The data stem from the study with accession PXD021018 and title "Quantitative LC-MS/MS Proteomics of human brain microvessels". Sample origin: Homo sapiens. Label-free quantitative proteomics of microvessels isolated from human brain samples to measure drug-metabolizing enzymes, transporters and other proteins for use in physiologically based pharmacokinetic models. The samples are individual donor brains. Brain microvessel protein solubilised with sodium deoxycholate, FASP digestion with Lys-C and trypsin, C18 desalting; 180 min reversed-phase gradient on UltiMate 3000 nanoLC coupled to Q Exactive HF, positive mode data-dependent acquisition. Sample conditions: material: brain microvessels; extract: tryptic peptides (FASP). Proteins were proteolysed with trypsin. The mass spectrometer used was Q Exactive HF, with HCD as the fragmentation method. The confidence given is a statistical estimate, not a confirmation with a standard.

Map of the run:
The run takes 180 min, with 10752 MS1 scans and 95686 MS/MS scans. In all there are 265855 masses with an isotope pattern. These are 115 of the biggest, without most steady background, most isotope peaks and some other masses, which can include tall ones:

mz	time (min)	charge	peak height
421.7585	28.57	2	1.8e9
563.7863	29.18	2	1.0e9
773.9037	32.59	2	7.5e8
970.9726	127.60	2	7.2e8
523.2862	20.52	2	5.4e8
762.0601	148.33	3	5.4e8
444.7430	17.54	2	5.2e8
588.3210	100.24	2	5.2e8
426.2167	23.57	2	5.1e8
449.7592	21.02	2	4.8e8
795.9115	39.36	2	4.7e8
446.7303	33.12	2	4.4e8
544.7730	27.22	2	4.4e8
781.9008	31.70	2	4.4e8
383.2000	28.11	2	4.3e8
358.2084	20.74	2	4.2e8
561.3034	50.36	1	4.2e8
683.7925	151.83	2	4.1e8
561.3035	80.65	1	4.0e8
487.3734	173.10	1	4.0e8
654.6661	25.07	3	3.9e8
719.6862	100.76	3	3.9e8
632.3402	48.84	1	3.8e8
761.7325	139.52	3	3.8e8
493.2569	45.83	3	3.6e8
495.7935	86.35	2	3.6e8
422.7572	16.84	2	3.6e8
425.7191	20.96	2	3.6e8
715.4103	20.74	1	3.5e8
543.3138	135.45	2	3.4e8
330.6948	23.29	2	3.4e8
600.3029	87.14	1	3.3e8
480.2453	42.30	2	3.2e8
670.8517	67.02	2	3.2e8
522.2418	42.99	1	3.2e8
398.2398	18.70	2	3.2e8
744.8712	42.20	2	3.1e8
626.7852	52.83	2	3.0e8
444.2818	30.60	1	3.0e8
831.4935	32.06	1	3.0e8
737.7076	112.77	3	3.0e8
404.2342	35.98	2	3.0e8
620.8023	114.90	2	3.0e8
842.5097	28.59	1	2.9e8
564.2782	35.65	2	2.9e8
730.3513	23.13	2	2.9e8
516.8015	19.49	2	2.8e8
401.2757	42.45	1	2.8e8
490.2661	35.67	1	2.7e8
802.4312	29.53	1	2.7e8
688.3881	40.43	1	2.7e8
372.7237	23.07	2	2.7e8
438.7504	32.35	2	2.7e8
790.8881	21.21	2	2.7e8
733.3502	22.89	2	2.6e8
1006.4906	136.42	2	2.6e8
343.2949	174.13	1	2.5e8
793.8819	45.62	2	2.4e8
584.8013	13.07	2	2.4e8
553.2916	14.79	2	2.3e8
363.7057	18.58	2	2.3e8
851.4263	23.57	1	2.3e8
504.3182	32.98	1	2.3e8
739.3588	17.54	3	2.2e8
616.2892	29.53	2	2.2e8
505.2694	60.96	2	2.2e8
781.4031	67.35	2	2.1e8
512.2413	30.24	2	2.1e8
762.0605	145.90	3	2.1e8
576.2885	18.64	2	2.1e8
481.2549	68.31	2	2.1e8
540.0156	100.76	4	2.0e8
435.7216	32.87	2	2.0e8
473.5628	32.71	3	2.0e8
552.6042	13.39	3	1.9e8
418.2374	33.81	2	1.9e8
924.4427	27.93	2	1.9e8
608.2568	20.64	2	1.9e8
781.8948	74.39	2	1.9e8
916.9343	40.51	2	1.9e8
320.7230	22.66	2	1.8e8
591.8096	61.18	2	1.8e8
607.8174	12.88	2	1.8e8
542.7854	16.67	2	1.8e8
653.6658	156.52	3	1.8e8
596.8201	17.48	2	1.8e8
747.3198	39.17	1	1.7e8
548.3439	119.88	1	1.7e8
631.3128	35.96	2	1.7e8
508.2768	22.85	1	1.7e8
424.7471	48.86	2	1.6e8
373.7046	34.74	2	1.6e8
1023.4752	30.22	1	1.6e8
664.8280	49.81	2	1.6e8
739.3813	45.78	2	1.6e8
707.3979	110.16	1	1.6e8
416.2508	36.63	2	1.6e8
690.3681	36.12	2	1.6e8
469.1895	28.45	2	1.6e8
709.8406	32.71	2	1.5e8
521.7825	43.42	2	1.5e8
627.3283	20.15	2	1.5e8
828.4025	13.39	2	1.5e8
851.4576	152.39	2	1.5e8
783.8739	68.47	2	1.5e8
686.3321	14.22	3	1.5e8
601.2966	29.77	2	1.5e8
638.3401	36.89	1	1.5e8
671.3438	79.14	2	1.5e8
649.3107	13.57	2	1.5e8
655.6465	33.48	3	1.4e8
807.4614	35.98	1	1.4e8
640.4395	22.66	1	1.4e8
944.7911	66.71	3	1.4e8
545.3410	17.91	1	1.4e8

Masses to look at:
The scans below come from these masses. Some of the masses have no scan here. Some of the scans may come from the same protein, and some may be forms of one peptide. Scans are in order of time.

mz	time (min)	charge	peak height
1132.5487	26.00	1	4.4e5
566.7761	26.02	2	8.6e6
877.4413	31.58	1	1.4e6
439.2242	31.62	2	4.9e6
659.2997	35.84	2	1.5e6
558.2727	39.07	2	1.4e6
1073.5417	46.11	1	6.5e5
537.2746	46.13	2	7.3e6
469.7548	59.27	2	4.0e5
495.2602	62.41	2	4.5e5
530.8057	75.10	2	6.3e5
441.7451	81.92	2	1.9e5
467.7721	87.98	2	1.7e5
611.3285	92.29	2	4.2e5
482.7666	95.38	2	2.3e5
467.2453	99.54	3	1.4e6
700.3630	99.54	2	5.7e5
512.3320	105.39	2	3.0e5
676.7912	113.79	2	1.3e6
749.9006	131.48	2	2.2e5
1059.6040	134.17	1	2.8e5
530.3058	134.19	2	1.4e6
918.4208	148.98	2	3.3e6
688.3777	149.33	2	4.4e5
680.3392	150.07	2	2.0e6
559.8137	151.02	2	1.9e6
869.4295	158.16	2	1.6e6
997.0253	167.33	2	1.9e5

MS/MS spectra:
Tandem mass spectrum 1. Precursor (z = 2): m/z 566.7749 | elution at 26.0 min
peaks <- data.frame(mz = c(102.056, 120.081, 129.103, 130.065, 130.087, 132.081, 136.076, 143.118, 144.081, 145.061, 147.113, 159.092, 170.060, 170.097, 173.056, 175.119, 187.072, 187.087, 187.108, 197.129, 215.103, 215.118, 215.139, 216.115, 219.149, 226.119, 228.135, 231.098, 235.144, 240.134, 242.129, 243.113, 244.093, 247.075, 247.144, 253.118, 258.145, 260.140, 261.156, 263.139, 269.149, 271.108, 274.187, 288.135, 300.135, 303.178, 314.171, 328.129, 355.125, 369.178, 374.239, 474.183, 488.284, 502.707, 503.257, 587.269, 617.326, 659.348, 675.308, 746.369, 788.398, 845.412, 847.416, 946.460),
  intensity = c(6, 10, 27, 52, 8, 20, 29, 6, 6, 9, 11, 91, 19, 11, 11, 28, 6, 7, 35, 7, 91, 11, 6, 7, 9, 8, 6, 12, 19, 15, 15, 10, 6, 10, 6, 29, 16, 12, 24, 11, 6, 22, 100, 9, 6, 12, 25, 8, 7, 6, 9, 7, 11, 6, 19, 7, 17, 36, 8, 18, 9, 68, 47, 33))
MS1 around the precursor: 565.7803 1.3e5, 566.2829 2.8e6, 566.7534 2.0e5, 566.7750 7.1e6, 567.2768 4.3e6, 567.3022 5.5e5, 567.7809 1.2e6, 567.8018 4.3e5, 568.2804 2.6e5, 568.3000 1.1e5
Best hit: WTGEGVNDVR
Conf.: 99%
Assignments: 102.056 immonium E, 159.092 immonium W, 175.119 y1, 244.093 internal GEG, 260.140 a2, 274.187 y2, 288.135 b2, 503.257 y4, 659.348 y6, 788.398 y7, 845.412 y8, 946.460 y9

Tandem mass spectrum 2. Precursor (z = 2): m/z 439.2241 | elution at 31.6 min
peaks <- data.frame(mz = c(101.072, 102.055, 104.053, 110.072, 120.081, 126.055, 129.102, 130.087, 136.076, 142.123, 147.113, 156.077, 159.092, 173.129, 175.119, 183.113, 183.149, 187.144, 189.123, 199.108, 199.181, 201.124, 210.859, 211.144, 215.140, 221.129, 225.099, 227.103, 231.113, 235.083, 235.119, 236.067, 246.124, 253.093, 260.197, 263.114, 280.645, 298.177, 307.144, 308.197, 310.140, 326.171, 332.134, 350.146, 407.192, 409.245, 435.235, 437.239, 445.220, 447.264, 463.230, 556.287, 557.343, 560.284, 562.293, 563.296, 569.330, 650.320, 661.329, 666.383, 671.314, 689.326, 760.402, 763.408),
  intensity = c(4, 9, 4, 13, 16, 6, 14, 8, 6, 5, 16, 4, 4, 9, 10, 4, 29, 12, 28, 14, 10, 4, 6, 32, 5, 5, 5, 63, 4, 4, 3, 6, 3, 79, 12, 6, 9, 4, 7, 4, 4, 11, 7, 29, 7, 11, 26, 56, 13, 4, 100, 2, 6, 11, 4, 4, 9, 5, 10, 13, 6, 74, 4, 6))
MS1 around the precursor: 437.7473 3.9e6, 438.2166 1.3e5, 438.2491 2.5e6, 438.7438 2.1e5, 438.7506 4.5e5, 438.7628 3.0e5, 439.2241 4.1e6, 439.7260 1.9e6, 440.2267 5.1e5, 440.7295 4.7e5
Best hit: DHPLPEVA
Conf.: 95%
Assignments: 102.055 immonium E, 110.072 immonium H, 183.149 internal PL-CO, 189.123 y2, 199.108 internal PE-CO, 211.144 internal PL, 225.099 a2, 227.103 internal PE, 235.083 b2-H2O, 235.119 internal HP, 253.093 b2, 280.645 b5 2+, 308.197 internal PLP, 326.171 internal PEV, 332.134 b3-H2O, 350.146 b3, 435.235 a4, 437.239 internal PLPE, 445.220 b4-H2O, 463.230 b4, 560.284 b5, 661.329 a6, 671.314 b6-H2O, 689.326 b6

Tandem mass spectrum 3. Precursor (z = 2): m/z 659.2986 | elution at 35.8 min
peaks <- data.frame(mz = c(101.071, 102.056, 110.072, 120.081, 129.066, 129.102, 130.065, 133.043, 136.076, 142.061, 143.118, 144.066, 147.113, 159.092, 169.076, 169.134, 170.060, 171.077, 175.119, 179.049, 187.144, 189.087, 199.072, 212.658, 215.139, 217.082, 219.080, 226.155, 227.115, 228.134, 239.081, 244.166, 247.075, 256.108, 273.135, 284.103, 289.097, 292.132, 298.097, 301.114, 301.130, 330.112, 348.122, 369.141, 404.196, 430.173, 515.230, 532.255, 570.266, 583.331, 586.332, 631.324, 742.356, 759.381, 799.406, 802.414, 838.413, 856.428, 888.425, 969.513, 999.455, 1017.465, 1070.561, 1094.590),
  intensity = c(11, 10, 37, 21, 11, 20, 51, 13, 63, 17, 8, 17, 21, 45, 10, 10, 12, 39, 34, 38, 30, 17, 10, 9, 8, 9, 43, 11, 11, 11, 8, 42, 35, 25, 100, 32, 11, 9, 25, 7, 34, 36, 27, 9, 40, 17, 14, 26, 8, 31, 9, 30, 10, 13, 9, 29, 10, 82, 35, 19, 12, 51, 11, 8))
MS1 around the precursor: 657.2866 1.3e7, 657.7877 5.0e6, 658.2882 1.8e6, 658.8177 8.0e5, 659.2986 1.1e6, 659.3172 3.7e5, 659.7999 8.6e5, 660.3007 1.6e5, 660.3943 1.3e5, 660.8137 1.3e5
Best hit: NWEEQVQC[Carbamidomethyl]PK
Conf.: 99%
Assignments: 101.071 immonium Q, 102.056 immonium E, 129.102 y1-H2O, 133.043 immonium C(cam), 147.113 y1, 159.092 immonium W, 226.155 y2-H2O, 244.166 y2, 273.135 a2, 284.103 b2-NH3, 301.130 b2, 404.196 y3, 430.173 b3, 515.230 y4-NH3, 532.255 y4, 631.324 y5, 742.356 y6-NH3, 759.381 y6, 888.425 y7, 999.455 y8-H2O, 1017.465 y8

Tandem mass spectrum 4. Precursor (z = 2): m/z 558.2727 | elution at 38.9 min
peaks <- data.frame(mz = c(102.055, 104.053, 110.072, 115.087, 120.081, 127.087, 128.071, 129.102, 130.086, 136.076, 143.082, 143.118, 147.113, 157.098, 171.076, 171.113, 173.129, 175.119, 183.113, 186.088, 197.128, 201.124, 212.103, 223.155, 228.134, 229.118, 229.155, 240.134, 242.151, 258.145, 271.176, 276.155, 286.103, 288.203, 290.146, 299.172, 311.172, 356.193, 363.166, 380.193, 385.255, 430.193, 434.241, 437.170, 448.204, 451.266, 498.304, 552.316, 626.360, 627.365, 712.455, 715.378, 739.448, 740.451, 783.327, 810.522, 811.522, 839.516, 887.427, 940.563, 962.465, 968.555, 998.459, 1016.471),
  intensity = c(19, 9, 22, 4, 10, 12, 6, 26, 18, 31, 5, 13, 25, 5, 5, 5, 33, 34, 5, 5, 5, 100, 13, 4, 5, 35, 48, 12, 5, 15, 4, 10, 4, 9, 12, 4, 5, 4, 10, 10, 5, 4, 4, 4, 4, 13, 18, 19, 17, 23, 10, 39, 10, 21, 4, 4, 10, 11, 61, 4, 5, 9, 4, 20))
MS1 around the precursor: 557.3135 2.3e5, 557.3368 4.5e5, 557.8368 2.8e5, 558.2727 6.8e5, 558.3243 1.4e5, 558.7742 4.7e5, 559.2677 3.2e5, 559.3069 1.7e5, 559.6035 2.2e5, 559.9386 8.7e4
Best hit: VEGDYTYLR
Conf.: 99%
Assignments: 102.055 immonium E, 136.076 immonium Y, 175.119 y1, 201.124 a2, 229.118 b2, 258.145 a3, 271.176 y2-NH3, 288.203 y2, 434.241 y3-NH3, 437.170 internal GDYT, 451.266 y3, 552.316 y4, 715.378 y5, 887.427 y7, 998.459 y8-H2O, 1016.471 y8

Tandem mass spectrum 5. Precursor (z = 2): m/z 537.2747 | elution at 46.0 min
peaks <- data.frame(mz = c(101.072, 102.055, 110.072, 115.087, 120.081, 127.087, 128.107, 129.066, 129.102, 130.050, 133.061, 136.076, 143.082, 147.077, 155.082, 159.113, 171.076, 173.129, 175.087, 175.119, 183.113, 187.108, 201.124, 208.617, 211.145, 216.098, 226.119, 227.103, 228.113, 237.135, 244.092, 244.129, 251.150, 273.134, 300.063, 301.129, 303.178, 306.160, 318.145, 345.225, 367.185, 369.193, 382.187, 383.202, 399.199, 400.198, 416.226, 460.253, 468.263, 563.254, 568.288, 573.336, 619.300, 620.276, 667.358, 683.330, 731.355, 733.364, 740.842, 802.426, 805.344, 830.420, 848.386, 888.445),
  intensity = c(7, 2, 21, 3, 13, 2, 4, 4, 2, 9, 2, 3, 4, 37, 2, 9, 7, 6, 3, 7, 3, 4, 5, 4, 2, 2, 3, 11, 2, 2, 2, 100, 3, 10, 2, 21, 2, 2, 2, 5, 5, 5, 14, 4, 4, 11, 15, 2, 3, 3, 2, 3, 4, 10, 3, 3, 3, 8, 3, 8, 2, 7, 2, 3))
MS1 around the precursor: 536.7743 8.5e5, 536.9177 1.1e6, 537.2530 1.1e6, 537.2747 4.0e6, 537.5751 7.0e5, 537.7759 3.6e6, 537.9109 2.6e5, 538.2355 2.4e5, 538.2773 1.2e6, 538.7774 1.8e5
Best hit: HYVYGPLPQ
Conf.: 99%
Assignments: 101.072 immonium Q, 110.072 immonium H, 127.087 internal GP-CO, 129.066 y1-H2O, 130.050 y1-NH3, 136.076 immonium Y, 147.077 y1, 155.082 internal GP, 211.145 internal PL, 226.119 y2-H2O, 227.103 y2-NH3, 244.129 y2, 273.134 a2, 301.129 b2, 318.145 internal YGP, 382.187 b3-H2O, 400.198 b3, 802.426 a7, 830.420 b7

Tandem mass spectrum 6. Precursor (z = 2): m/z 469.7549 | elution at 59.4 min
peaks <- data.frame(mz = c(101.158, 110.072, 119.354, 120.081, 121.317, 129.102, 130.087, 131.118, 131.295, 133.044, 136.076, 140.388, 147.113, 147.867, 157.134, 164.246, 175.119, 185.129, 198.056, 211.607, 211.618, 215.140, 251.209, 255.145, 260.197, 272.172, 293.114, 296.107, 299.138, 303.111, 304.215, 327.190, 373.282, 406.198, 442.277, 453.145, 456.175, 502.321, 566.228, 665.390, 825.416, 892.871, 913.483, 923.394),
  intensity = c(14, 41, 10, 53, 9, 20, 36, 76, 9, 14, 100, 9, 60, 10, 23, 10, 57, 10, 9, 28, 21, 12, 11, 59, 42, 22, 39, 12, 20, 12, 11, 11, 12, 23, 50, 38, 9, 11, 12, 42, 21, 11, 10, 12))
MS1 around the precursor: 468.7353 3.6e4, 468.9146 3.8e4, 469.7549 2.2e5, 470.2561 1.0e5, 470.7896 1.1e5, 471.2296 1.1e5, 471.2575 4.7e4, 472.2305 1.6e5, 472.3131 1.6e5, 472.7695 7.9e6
Best hit: LC[Carbamidomethyl]YEILK
Conf.: 98%
Assignments: 129.102 y1-H2O, 130.087 y1-NH3, 133.044 immonium C(cam), 136.076 immonium Y, 147.113 y1, 260.197 y2, 373.282 y3, 406.198 internal YEI, 453.145 internal C[Carbamidomethyl]YE, 502.321 y4, 566.228 b4, 665.390 y5, 825.416 y6

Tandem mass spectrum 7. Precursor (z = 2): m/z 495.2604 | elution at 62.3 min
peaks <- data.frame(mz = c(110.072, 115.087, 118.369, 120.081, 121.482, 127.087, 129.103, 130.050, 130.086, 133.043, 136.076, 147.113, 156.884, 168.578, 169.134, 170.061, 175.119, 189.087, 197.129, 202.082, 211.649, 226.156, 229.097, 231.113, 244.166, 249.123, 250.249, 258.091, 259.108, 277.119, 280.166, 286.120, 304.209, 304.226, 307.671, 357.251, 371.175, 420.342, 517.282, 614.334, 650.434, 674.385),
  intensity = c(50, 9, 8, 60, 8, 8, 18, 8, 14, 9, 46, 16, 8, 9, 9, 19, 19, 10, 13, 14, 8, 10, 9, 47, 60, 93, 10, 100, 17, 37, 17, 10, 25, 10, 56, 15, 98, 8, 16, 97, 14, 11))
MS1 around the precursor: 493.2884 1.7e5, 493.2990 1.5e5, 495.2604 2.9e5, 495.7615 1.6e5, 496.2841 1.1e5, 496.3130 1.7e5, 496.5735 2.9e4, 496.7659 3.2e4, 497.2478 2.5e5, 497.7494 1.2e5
Best hit: EFVPC[Carbamidomethyl]IPK
Conf.: 99%
Assignments: 120.081 immonium F, 129.103 y1-H2O, 130.086 y1-NH3, 133.043 immonium C(cam), 147.113 y1, 169.134 internal VP-CO, 197.129 internal VP, 226.156 y2-H2O, 244.166 y2, 249.123 a2, 258.091 internal PC[Carbamidomethyl], 259.108 b2-H2O, 277.119 b2, 307.671 y5 2+, 357.251 y3, 371.175 internal PC[Carbamidomethyl]I, 517.282 y4, 614.334 y5

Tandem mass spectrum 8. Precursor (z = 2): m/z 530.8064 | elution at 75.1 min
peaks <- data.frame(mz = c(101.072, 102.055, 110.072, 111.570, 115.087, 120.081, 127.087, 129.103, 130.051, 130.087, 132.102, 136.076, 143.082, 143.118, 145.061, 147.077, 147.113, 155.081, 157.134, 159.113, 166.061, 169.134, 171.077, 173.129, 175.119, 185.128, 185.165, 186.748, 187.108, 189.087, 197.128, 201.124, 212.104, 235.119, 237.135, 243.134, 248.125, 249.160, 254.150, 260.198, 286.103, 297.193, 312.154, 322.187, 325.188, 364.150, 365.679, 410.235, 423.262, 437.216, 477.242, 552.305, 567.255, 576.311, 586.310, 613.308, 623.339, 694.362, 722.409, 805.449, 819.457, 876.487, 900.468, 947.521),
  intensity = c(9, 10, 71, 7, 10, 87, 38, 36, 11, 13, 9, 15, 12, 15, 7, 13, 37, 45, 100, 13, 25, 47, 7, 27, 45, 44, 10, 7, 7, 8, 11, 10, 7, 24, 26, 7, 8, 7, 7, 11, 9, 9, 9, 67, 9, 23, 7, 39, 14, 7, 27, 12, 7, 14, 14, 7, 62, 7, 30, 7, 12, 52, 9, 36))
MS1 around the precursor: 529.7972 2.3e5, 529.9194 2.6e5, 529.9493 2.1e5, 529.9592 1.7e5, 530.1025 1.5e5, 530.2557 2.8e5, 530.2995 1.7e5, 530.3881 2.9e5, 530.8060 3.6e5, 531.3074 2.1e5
Best hit: LAGPVAEYLK
Conf.: 99%
Assignments: 102.055 immonium E, 129.103 y1-H2O, 130.087 y1-NH3, 136.076 immonium Y, 147.113 y1, 157.134 a2, 185.128 b2, 254.150 internal GPV, 260.198 y2, 325.188 internal AGPV, 364.150 internal AEY, 410.235 y7 2+, 423.262 y3, 552.305 y4, 623.339 y5, 722.409 y6, 819.457 y7, 876.487 y8, 947.521 y9

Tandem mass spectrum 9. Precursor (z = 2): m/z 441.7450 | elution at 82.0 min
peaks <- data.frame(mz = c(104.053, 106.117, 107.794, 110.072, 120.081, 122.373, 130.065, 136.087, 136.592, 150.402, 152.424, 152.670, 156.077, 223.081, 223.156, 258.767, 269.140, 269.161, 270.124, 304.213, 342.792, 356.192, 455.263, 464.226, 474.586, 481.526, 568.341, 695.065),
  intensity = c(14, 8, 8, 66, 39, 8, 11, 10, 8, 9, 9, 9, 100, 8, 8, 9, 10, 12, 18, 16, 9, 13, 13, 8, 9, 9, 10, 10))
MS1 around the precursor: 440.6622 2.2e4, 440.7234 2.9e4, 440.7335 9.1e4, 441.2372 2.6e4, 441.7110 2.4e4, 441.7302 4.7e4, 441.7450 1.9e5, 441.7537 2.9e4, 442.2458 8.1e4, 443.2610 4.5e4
Best hit: QWLVSIH
Conf.: 99%
Assignments: 110.072 immonium H, 156.077 y1, 269.161 y2, 356.192 y3, 455.263 y4, 568.341 y5

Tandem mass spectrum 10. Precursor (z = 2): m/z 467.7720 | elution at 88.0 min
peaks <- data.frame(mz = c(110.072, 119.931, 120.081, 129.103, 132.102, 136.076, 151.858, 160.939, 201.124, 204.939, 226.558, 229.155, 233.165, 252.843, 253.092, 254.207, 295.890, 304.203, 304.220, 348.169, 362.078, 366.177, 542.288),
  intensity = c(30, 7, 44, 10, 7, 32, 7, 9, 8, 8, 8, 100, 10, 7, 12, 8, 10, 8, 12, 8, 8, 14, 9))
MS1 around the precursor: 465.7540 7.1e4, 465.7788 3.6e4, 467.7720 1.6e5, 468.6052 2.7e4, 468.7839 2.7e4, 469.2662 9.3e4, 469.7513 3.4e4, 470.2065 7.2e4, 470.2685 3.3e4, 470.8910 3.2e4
Best hit: HDLLVGAPL
Conf.: 98%
Assignments: 110.072 immonium H, 132.102 y1, 229.155 y2, 253.092 b2, 348.169 b3-H2O, 366.177 b3

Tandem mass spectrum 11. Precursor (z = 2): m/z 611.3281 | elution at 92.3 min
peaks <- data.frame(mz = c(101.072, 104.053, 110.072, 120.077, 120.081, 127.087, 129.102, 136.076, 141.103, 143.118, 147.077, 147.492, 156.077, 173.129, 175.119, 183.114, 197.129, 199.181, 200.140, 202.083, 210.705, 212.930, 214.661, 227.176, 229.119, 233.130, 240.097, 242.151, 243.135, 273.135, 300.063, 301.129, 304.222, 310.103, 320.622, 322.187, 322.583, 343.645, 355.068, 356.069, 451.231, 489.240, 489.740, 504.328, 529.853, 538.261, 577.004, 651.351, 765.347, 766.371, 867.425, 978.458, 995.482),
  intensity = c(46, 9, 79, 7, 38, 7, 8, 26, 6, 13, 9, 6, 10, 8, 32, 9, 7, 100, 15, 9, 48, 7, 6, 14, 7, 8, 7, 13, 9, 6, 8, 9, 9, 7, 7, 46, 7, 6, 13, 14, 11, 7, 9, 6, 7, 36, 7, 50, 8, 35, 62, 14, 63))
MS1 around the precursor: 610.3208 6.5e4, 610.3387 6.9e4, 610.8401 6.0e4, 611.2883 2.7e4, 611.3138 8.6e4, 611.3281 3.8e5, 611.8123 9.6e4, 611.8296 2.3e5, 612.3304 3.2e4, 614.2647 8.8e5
Best hit: LLQTDLSEFR
Conf.: 99%
Assignments: 101.072 immonium Q, 120.081 immonium F, 175.119 y1, 199.181 a2, 227.176 b2, 229.119 internal DL, 242.151 internal LQ, 322.187 y2, 451.231 y3, 489.240 y8-H2O 2+, 489.740 y8-NH3 2+, 538.261 y4, 651.351 y5, 766.371 y6, 867.425 y7, 978.458 y8-NH3, 995.482 y8

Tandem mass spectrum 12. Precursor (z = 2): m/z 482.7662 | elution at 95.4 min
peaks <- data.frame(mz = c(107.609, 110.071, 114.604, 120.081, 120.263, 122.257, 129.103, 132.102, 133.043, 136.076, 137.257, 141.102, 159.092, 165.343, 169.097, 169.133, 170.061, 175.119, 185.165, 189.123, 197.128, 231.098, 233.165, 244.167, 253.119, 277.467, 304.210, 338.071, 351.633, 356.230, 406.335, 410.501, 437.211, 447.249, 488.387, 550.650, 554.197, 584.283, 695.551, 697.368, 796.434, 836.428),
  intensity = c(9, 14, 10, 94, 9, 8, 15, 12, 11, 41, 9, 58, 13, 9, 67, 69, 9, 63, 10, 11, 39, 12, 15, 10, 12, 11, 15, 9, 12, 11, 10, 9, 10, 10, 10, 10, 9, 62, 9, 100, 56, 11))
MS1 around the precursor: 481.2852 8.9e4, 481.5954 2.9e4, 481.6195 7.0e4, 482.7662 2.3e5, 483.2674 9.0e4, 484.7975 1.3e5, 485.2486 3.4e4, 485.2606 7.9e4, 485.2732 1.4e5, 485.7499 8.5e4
Best hit: APVLFFDR
Conf.: 99%
Assignments: 120.081 immonium F, 141.102 a2, 169.097 b2, 169.133 internal PV-CO, 175.119 y1, 197.128 internal PV, 437.211 y3, 447.249 y7 2+, 584.283 y4, 697.368 y5, 796.434 y6

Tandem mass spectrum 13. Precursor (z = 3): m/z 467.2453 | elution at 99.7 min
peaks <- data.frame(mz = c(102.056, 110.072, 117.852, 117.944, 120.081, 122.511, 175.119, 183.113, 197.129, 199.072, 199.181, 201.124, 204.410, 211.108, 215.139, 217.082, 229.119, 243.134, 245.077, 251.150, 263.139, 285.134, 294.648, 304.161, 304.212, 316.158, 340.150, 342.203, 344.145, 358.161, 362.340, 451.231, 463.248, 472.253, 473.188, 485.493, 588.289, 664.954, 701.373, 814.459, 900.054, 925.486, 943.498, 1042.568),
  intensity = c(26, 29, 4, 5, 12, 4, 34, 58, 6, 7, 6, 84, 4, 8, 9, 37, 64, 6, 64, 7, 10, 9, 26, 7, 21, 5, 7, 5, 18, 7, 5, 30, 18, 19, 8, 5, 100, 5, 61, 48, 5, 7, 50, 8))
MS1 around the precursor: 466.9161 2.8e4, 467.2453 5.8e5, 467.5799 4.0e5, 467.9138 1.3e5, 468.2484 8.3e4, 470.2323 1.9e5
Best hit: LDEVELIHFER
Conf.: 99%
Assignments: 102.056 immonium E, 110.072 immonium H, 120.081 immonium F, 175.119 y1, 201.124 a2, 211.108 b2-H2O, 215.139 internal EL-CO, 217.082 internal DE-CO, 229.119 b2, 243.134 internal EL, 245.077 internal DE, 251.150 internal IH, 285.134 internal HF, 294.648 y4 2+, 304.161 y2, 340.150 b3-H2O, 342.203 internal VEL, 344.145 internal DEV, 358.161 b3, 451.231 y3, 463.248 y7-H2O 2+, 472.253 y7 2+, 473.188 internal DEVE, 588.289 y4, 701.373 y5, 814.459 y6, 925.486 y7-H2O, 943.498 y7, 1042.568 y8

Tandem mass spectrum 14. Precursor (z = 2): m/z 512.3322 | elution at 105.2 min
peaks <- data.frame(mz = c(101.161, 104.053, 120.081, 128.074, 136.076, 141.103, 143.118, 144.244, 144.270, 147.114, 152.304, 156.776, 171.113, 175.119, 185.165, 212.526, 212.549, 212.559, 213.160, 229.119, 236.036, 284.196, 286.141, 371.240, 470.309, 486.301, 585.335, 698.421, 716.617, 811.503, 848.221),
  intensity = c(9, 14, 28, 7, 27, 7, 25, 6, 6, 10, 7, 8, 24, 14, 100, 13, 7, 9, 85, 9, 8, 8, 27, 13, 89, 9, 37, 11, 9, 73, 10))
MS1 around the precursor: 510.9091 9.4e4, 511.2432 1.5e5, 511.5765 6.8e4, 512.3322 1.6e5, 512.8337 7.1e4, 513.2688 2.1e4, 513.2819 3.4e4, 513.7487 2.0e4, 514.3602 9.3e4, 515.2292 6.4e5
Best hit: IVLLDVPVR
Conf.: 99%
Assignments: 175.119 y1, 185.165 a2, 213.160 b2, 229.119 internal LD, 371.240 y3, 470.309 y4, 585.335 y5, 698.421 y6, 811.503 y7

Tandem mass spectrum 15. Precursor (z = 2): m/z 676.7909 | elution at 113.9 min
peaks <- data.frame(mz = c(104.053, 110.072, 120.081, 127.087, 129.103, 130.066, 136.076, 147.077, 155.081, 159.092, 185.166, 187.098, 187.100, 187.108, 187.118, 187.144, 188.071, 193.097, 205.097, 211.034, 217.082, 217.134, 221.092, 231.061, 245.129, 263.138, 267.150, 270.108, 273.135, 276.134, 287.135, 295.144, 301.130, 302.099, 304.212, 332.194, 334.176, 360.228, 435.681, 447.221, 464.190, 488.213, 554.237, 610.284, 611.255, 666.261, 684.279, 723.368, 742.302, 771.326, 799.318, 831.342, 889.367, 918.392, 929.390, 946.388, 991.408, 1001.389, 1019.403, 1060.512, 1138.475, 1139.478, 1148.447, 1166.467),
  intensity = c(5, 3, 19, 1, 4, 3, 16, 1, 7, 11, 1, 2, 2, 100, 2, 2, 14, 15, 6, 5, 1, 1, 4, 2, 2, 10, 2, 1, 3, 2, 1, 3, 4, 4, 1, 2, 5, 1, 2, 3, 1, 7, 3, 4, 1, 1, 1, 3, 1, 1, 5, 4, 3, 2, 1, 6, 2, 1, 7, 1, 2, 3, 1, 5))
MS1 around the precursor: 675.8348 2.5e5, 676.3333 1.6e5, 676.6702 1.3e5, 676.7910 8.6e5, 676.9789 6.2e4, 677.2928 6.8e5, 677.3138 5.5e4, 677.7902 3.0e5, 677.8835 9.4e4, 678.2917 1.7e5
Best hit: GYGPDGHFGMFPA
Conf.: 65%
Assignments: 104.053 immonium M, 110.072 immonium H, 120.081 immonium F, 127.087 internal GP-CO, 136.076 immonium Y, 155.081 internal GP, 187.108 y2, 193.097 a2, 205.097 internal FG, 217.134 internal FP-CO, 221.092 b2, 245.129 internal FP, 270.108 internal GPD, 334.176 y3, 435.681 b9-H2O 2+, 554.237 internal PDGHF, 611.255 internal PDGHFG, 666.261 b7-H2O, 684.279 b7, 831.342 b8, 991.408 a10, 1001.389 b10-H2O, 1019.403 b10, 1138.475 a11, 1166.467 b11

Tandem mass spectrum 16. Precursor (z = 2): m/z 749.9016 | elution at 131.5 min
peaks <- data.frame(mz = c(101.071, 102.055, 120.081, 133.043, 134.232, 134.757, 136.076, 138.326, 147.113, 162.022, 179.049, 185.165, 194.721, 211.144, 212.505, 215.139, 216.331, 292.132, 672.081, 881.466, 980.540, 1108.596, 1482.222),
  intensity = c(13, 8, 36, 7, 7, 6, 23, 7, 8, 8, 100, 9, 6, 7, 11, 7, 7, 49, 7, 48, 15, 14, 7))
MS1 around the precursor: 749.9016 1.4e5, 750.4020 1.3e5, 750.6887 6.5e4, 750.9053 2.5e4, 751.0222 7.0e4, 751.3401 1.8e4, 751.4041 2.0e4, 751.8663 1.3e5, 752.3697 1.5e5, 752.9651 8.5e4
Best hit: IPTPLNTSGVQVIC[Carbamidomethyl]
Conf.: 90%
Assignments: 101.071 immonium Q, 133.043 immonium C(cam), 179.049 y1, 211.144 b2, 292.132 y2, 881.466 b9, 980.540 b10, 1108.596 b11

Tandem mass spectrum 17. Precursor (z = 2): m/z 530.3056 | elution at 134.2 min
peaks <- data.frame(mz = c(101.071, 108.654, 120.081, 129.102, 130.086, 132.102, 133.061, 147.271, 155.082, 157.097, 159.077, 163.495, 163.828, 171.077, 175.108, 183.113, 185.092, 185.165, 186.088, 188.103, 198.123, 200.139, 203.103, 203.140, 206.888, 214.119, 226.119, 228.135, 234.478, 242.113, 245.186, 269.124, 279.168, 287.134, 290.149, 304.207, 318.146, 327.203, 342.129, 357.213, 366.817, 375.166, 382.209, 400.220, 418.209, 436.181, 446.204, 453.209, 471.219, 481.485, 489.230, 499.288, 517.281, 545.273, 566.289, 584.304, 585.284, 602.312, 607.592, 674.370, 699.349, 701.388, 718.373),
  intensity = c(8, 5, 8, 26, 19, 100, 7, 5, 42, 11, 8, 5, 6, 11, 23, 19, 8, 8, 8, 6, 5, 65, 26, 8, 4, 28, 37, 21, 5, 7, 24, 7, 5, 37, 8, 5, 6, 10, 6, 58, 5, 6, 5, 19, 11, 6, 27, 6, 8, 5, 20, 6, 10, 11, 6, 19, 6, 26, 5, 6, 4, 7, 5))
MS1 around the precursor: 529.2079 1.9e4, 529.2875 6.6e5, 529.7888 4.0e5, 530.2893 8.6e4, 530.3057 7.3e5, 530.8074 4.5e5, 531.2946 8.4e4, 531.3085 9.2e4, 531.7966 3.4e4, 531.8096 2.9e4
Best hit: TTTGQIVNLL
Conf.: 99%
Assignments: 101.071 immonium Q, 132.102 y1, 175.108 a2, 185.092 b2-H2O, 203.103 b2, 245.186 y2, 269.124 internal TGQ-H2O, 287.134 internal TGQ, 327.203 internal IVN, 400.220 internal TGQI, 471.219 b5-H2O, 489.230 b5, 584.304 b6-H2O, 585.284 b6-NH3, 602.312 b6, 701.388 b7

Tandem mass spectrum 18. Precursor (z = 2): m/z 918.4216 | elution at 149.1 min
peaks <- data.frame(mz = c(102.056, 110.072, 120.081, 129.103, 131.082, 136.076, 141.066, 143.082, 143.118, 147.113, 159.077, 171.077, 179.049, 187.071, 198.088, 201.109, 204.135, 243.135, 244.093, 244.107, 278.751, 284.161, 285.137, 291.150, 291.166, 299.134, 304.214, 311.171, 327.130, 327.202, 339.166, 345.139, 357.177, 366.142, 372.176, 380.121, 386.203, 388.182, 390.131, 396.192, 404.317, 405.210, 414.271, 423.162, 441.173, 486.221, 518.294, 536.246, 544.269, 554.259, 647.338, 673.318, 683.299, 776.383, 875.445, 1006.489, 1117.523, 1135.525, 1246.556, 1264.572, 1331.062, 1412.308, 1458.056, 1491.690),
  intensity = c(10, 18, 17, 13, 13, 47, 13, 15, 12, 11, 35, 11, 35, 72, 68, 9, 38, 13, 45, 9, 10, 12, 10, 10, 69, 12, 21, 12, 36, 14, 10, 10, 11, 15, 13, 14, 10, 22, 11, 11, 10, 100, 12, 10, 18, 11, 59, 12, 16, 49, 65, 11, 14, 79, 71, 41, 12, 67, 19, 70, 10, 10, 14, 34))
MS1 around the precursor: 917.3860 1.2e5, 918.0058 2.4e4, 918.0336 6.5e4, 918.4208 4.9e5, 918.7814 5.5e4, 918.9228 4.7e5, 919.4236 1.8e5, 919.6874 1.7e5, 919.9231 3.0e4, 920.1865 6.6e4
Best hit: GTGEGGLEEMVEELNSGK
Conf.: 99%
Assignments: 102.056 immonium E, 129.103 y1-H2O, 131.082 a2, 141.066 b2-H2O, 147.113 y1, 159.077 b2, 187.071 internal GE, 198.088 b3-H2O, 204.135 y2, 243.135 internal LE, 244.093 internal GEG, 291.166 y3, 327.130 b4-H2O, 339.166 internal ELN-H2O, 345.139 b4, 357.177 internal ELN, 372.176 internal LEE, 388.182 y4-NH3, 390.131 internal EEM, 405.210 y4, 441.173 b6-H2O, 486.221 internal EELN, 518.294 y5, 554.259 b7-H2O, 647.338 y6, 683.299 b8-H2O, 776.383 y7, 875.445 y8, 1006.489 y9, 1117.523 y10-H2O, 1135.525 y10, 1246.556 y11-H2O, 1264.572 y11, 1491.690 y14

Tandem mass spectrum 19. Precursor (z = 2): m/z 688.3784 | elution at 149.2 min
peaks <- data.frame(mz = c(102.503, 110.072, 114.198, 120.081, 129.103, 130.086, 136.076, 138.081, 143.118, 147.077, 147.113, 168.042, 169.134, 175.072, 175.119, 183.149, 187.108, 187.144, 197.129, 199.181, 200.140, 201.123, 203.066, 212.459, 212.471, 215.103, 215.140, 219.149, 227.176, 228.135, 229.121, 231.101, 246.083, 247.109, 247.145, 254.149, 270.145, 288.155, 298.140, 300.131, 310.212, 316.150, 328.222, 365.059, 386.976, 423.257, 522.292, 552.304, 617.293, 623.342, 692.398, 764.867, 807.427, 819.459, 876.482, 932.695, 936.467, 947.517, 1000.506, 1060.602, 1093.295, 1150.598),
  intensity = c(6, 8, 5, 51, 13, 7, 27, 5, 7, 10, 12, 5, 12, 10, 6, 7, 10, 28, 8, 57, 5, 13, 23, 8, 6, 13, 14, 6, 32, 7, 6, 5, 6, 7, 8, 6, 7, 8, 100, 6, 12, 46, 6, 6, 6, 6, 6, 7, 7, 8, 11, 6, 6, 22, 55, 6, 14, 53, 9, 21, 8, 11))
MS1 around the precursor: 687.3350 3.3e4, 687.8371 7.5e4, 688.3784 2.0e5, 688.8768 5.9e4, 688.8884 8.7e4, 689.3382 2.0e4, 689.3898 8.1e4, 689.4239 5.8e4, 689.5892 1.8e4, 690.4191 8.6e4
Against scan 8, this peptide measures about 315.14 Da heavier. The peaks in common include scan 8's y1, y3, y4, y5, y7, y8 and y9.
Best hit: DSLLAGPVAEYLK
Conf.: 99%
Assignments: 129.103 y1-H2O, 130.086 y1-NH3, 136.076 immonium Y, 147.113 y1, 169.134 internal PV-CO, 175.072 a2, 197.129 internal PV, 199.181 internal LL-CO, 201.123 internal SL, 203.066 b2, 227.176 internal LL, 254.149 internal GPV, 288.155 a3, 298.140 b3-H2O, 316.150 b3, 423.257 y3, 522.292 y10-NH3 2+, 552.304 y4, 623.342 y5, 819.459 y7, 876.482 y8, 947.517 y9, 1060.602 y10

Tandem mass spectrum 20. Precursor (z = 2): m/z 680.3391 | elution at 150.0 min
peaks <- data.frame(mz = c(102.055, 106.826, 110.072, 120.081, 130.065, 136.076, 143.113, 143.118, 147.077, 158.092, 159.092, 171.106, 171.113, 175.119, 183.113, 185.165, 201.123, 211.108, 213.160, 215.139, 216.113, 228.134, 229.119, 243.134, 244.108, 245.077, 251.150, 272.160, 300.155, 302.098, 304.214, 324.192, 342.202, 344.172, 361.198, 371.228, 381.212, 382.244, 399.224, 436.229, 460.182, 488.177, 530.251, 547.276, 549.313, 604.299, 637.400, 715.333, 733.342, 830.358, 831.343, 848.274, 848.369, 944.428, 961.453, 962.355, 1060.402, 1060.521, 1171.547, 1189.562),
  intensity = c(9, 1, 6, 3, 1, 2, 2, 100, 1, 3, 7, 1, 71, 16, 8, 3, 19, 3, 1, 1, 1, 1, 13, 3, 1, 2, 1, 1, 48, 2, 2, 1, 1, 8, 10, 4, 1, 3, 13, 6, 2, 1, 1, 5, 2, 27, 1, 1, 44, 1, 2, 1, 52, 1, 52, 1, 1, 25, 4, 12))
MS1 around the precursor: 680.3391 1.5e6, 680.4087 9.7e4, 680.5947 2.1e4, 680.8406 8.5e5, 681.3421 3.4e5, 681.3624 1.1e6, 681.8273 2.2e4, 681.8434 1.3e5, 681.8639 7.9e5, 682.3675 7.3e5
Best hit: GIEVIDEGWWR
Conf.: 99%
Assignments: 102.055 immonium E, 143.118 a2, 158.092 y1-NH3, 159.092 immonium W, 171.113 b2, 175.119 y1, 185.165 internal VI-CO, 201.123 internal EV-CO, 211.108 internal EV-H2O, 213.160 internal VI, 215.139 internal IE-CO, 216.113 internal GW-CO, 229.119 internal EV, 243.134 internal IE, 244.108 internal GW, 245.077 internal DE, 272.160 a3, 300.155 b3, 302.098 internal DEG, 324.192 internal IEV-H2O, 342.202 internal IEV, 344.172 y2-NH3, 361.198 y2, 371.228 a4, 381.212 b4-H2O, 399.224 b4, 488.177 internal DEGW, 530.251 y3-NH3, 547.276 y3, 604.299 y4, 715.333 y5-H2O, 733.342 y5, 830.358 y6-H2O, 831.343 y6-NH3, 848.369 y6, 944.428 y7-NH3, 961.453 y7, 1060.521 y8, 1171.547 y9-H2O, 1189.562 y9

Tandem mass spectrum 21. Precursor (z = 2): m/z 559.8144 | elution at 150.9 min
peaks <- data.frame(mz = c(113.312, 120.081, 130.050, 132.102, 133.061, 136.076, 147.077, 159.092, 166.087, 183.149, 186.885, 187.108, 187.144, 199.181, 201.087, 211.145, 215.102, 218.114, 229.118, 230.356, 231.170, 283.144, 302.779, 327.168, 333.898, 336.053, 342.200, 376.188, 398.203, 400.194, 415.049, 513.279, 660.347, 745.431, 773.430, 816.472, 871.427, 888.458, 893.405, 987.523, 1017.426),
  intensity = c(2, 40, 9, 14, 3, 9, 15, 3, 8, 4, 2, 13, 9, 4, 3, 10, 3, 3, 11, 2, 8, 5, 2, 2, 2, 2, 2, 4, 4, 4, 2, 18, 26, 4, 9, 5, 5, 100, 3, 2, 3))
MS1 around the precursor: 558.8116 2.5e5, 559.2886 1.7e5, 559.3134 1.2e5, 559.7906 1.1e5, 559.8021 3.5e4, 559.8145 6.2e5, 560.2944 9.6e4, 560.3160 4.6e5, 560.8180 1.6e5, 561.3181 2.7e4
Best hit: RNELFLDVL
Conf.: 99%
Assignments: 120.081 immonium F, 132.102 y1, 187.108 internal DV-CO, 215.102 internal DV, 229.118 internal LD, 231.170 y2, 376.188 internal FLD, 400.194 b3, 513.279 b4, 660.347 b5, 745.431 a6, 773.430 b6, 871.427 b7-NH3, 888.458 b7, 987.523 b8

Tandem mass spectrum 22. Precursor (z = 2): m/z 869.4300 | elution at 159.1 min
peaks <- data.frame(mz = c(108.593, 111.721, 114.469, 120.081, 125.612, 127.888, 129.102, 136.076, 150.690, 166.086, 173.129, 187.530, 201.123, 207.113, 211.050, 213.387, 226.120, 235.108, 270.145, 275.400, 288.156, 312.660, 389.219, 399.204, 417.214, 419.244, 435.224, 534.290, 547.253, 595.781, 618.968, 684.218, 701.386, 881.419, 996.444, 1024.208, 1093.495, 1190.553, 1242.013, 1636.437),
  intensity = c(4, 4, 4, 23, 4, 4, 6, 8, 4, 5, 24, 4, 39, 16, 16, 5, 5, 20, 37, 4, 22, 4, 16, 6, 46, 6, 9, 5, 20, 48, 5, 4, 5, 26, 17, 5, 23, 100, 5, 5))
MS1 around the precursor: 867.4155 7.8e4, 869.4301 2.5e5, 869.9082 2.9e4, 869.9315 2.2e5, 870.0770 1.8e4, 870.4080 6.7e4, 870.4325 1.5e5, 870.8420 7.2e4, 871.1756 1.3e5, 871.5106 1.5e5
Best hit: SISFIPPDGEFELMR
Conf.: 99%
Assignments: 120.081 immonium F, 173.129 a2, 201.123 b2, 207.113 internal SF-CO, 235.108 internal SF, 270.145 b3-H2O, 288.156 b3, 417.214 b4-H2O, 419.244 y3, 435.224 b4, 547.253 y9 2+, 595.781 y10 2+, 881.419 y7, 996.444 y8, 1093.495 y9

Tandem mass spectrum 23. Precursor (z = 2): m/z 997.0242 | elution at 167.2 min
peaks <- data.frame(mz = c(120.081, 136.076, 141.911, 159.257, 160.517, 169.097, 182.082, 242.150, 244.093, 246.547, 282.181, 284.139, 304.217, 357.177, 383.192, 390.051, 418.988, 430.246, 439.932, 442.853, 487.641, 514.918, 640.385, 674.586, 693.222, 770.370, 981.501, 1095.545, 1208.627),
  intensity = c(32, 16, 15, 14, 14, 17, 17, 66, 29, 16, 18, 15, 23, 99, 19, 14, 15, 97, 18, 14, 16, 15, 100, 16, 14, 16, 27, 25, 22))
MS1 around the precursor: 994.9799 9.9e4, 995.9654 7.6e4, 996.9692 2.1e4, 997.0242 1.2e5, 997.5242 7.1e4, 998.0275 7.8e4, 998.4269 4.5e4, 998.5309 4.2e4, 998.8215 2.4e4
Best hit: LQDFPALLNPEDPLPWK
Conf.: 90%
Assignments: 120.081 immonium F, 169.097 internal PA, 242.150 b2, 244.093 internal QD, 282.181 internal PAL, 284.139 internal PW, 357.177 b3, 430.246 y3, 640.385 y5, 981.501 y8, 1095.545 y9, 1208.627 y10

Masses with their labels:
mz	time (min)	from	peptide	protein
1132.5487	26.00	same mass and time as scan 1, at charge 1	WTGEGVNDVR	DBNL
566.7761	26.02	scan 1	WTGEGVNDVR	DBNL
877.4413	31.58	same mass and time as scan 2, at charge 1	DHPLPEVA	COX4I1
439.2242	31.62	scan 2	DHPLPEVA	COX4I1
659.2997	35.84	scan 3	NWEEQVQC[Carbamidomethyl]PK	HMOX2
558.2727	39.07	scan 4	VEGDYTYLR	SUPT16H
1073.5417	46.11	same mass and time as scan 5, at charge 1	HYVYGPLPQ	COX4I1
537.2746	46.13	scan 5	HYVYGPLPQ	COX4I1
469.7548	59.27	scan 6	LC[Carbamidomethyl]YEILK	DOCK9 (or a close relative)
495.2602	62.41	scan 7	EFVPC[Carbamidomethyl]IPK	DOCK9
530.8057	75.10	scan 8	LAGPVAEYLK	CAP1
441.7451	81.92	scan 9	QWLVSIH	PPM1F
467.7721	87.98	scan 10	HDLLVGAPL	ITGA2B
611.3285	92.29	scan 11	LLQTDLSEFR	PPM1F
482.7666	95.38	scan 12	APVLFFDR	ABCC4
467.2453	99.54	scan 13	LDEVELIHFER	SUPT16H
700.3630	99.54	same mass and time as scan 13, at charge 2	LDEVELIHFER	SUPT16H
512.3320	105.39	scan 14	IVLLDVPVR	ITGA2B
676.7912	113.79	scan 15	GYGPDGHFGMFPA (uncertain)	DBNL, if the peptide is right
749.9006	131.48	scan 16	IPTPLNTSGVQVIC[Carbamidomethyl]	AP2M1
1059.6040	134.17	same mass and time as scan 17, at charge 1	TTTGQIVNLL	ABCC4
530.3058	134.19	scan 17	TTTGQIVNLL	ABCC4
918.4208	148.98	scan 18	GTGEGGLEEMVEELNSGK	DBNL
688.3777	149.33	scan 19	DSLLAGPVAEYLK	CAP1
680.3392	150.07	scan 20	GIEVIDEGWWR	DBNL
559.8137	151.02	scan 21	RNELFLDVL	AP2M1
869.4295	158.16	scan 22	SISFIPPDGEFELMR	AP2M1
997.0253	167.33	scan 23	LQDFPALLNPEDPLPWK	PPM1F

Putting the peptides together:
- Scans 1, 18 and 20: 3 peptides of Drebrin-like protein (DBNL, Q9UJU6). These scans cover residues 44-61, 84-93 and 400-410 of its 430 residues. Scan 15 may belong here too.
- Scans 2 and 5: 2 peptides of Cytochrome c oxidase subunit 4 isoform 1, mitochondrial (COX4I1, P13073). These scans cover residues 43-50 and 123-131 of its 169 residues.
- Scans 4 and 13: 2 peptides of FACT complex subunit SPT16 (SUPT16H, Q9Y5B9). These scans cover residues 561-569 and 837-847 of its 1047 residues.
- Scans 6 and 7: 2 peptides of Dedicator of cytokinesis protein 9 (DOCK9, Q9BZ29). These scans cover residues 624-631 and 1478-1484 of its 2069 residues. 1 of the peptides could also come from a close relative.
- Scans 8 and 19: 2 peptides of Adenylyl cyclase-associated protein 1 (CAP1, Q01518). These scans cover residues 48-60 of its 475 residues.
- Scans 9, 11 and 23: 3 peptides of Protein phosphatase 1F (PPM1F, P49593). These scans cover residues 27-43, 87-96 and 154-160 of its 454 residues.
- Scans 10 and 14: 2 peptides of Integrin alpha-IIb (ITGA2B, P08514). These scans cover residues 335-343 and 766-774 of its 1039 residues.
- Scans 12 and 17: 2 peptides of ATP-binding cassette sub-family C member 4 (ABCC4, O15439). These scans cover residues 189-198 and 808-815 of its 1325 residues.
- Scans 16, 21 and 22: 3 peptides of AP-2 complex subunit mu (AP2M1, Q96CW1). These scans cover residues 170-178, 262-276 and 324-337 of its 435 residues.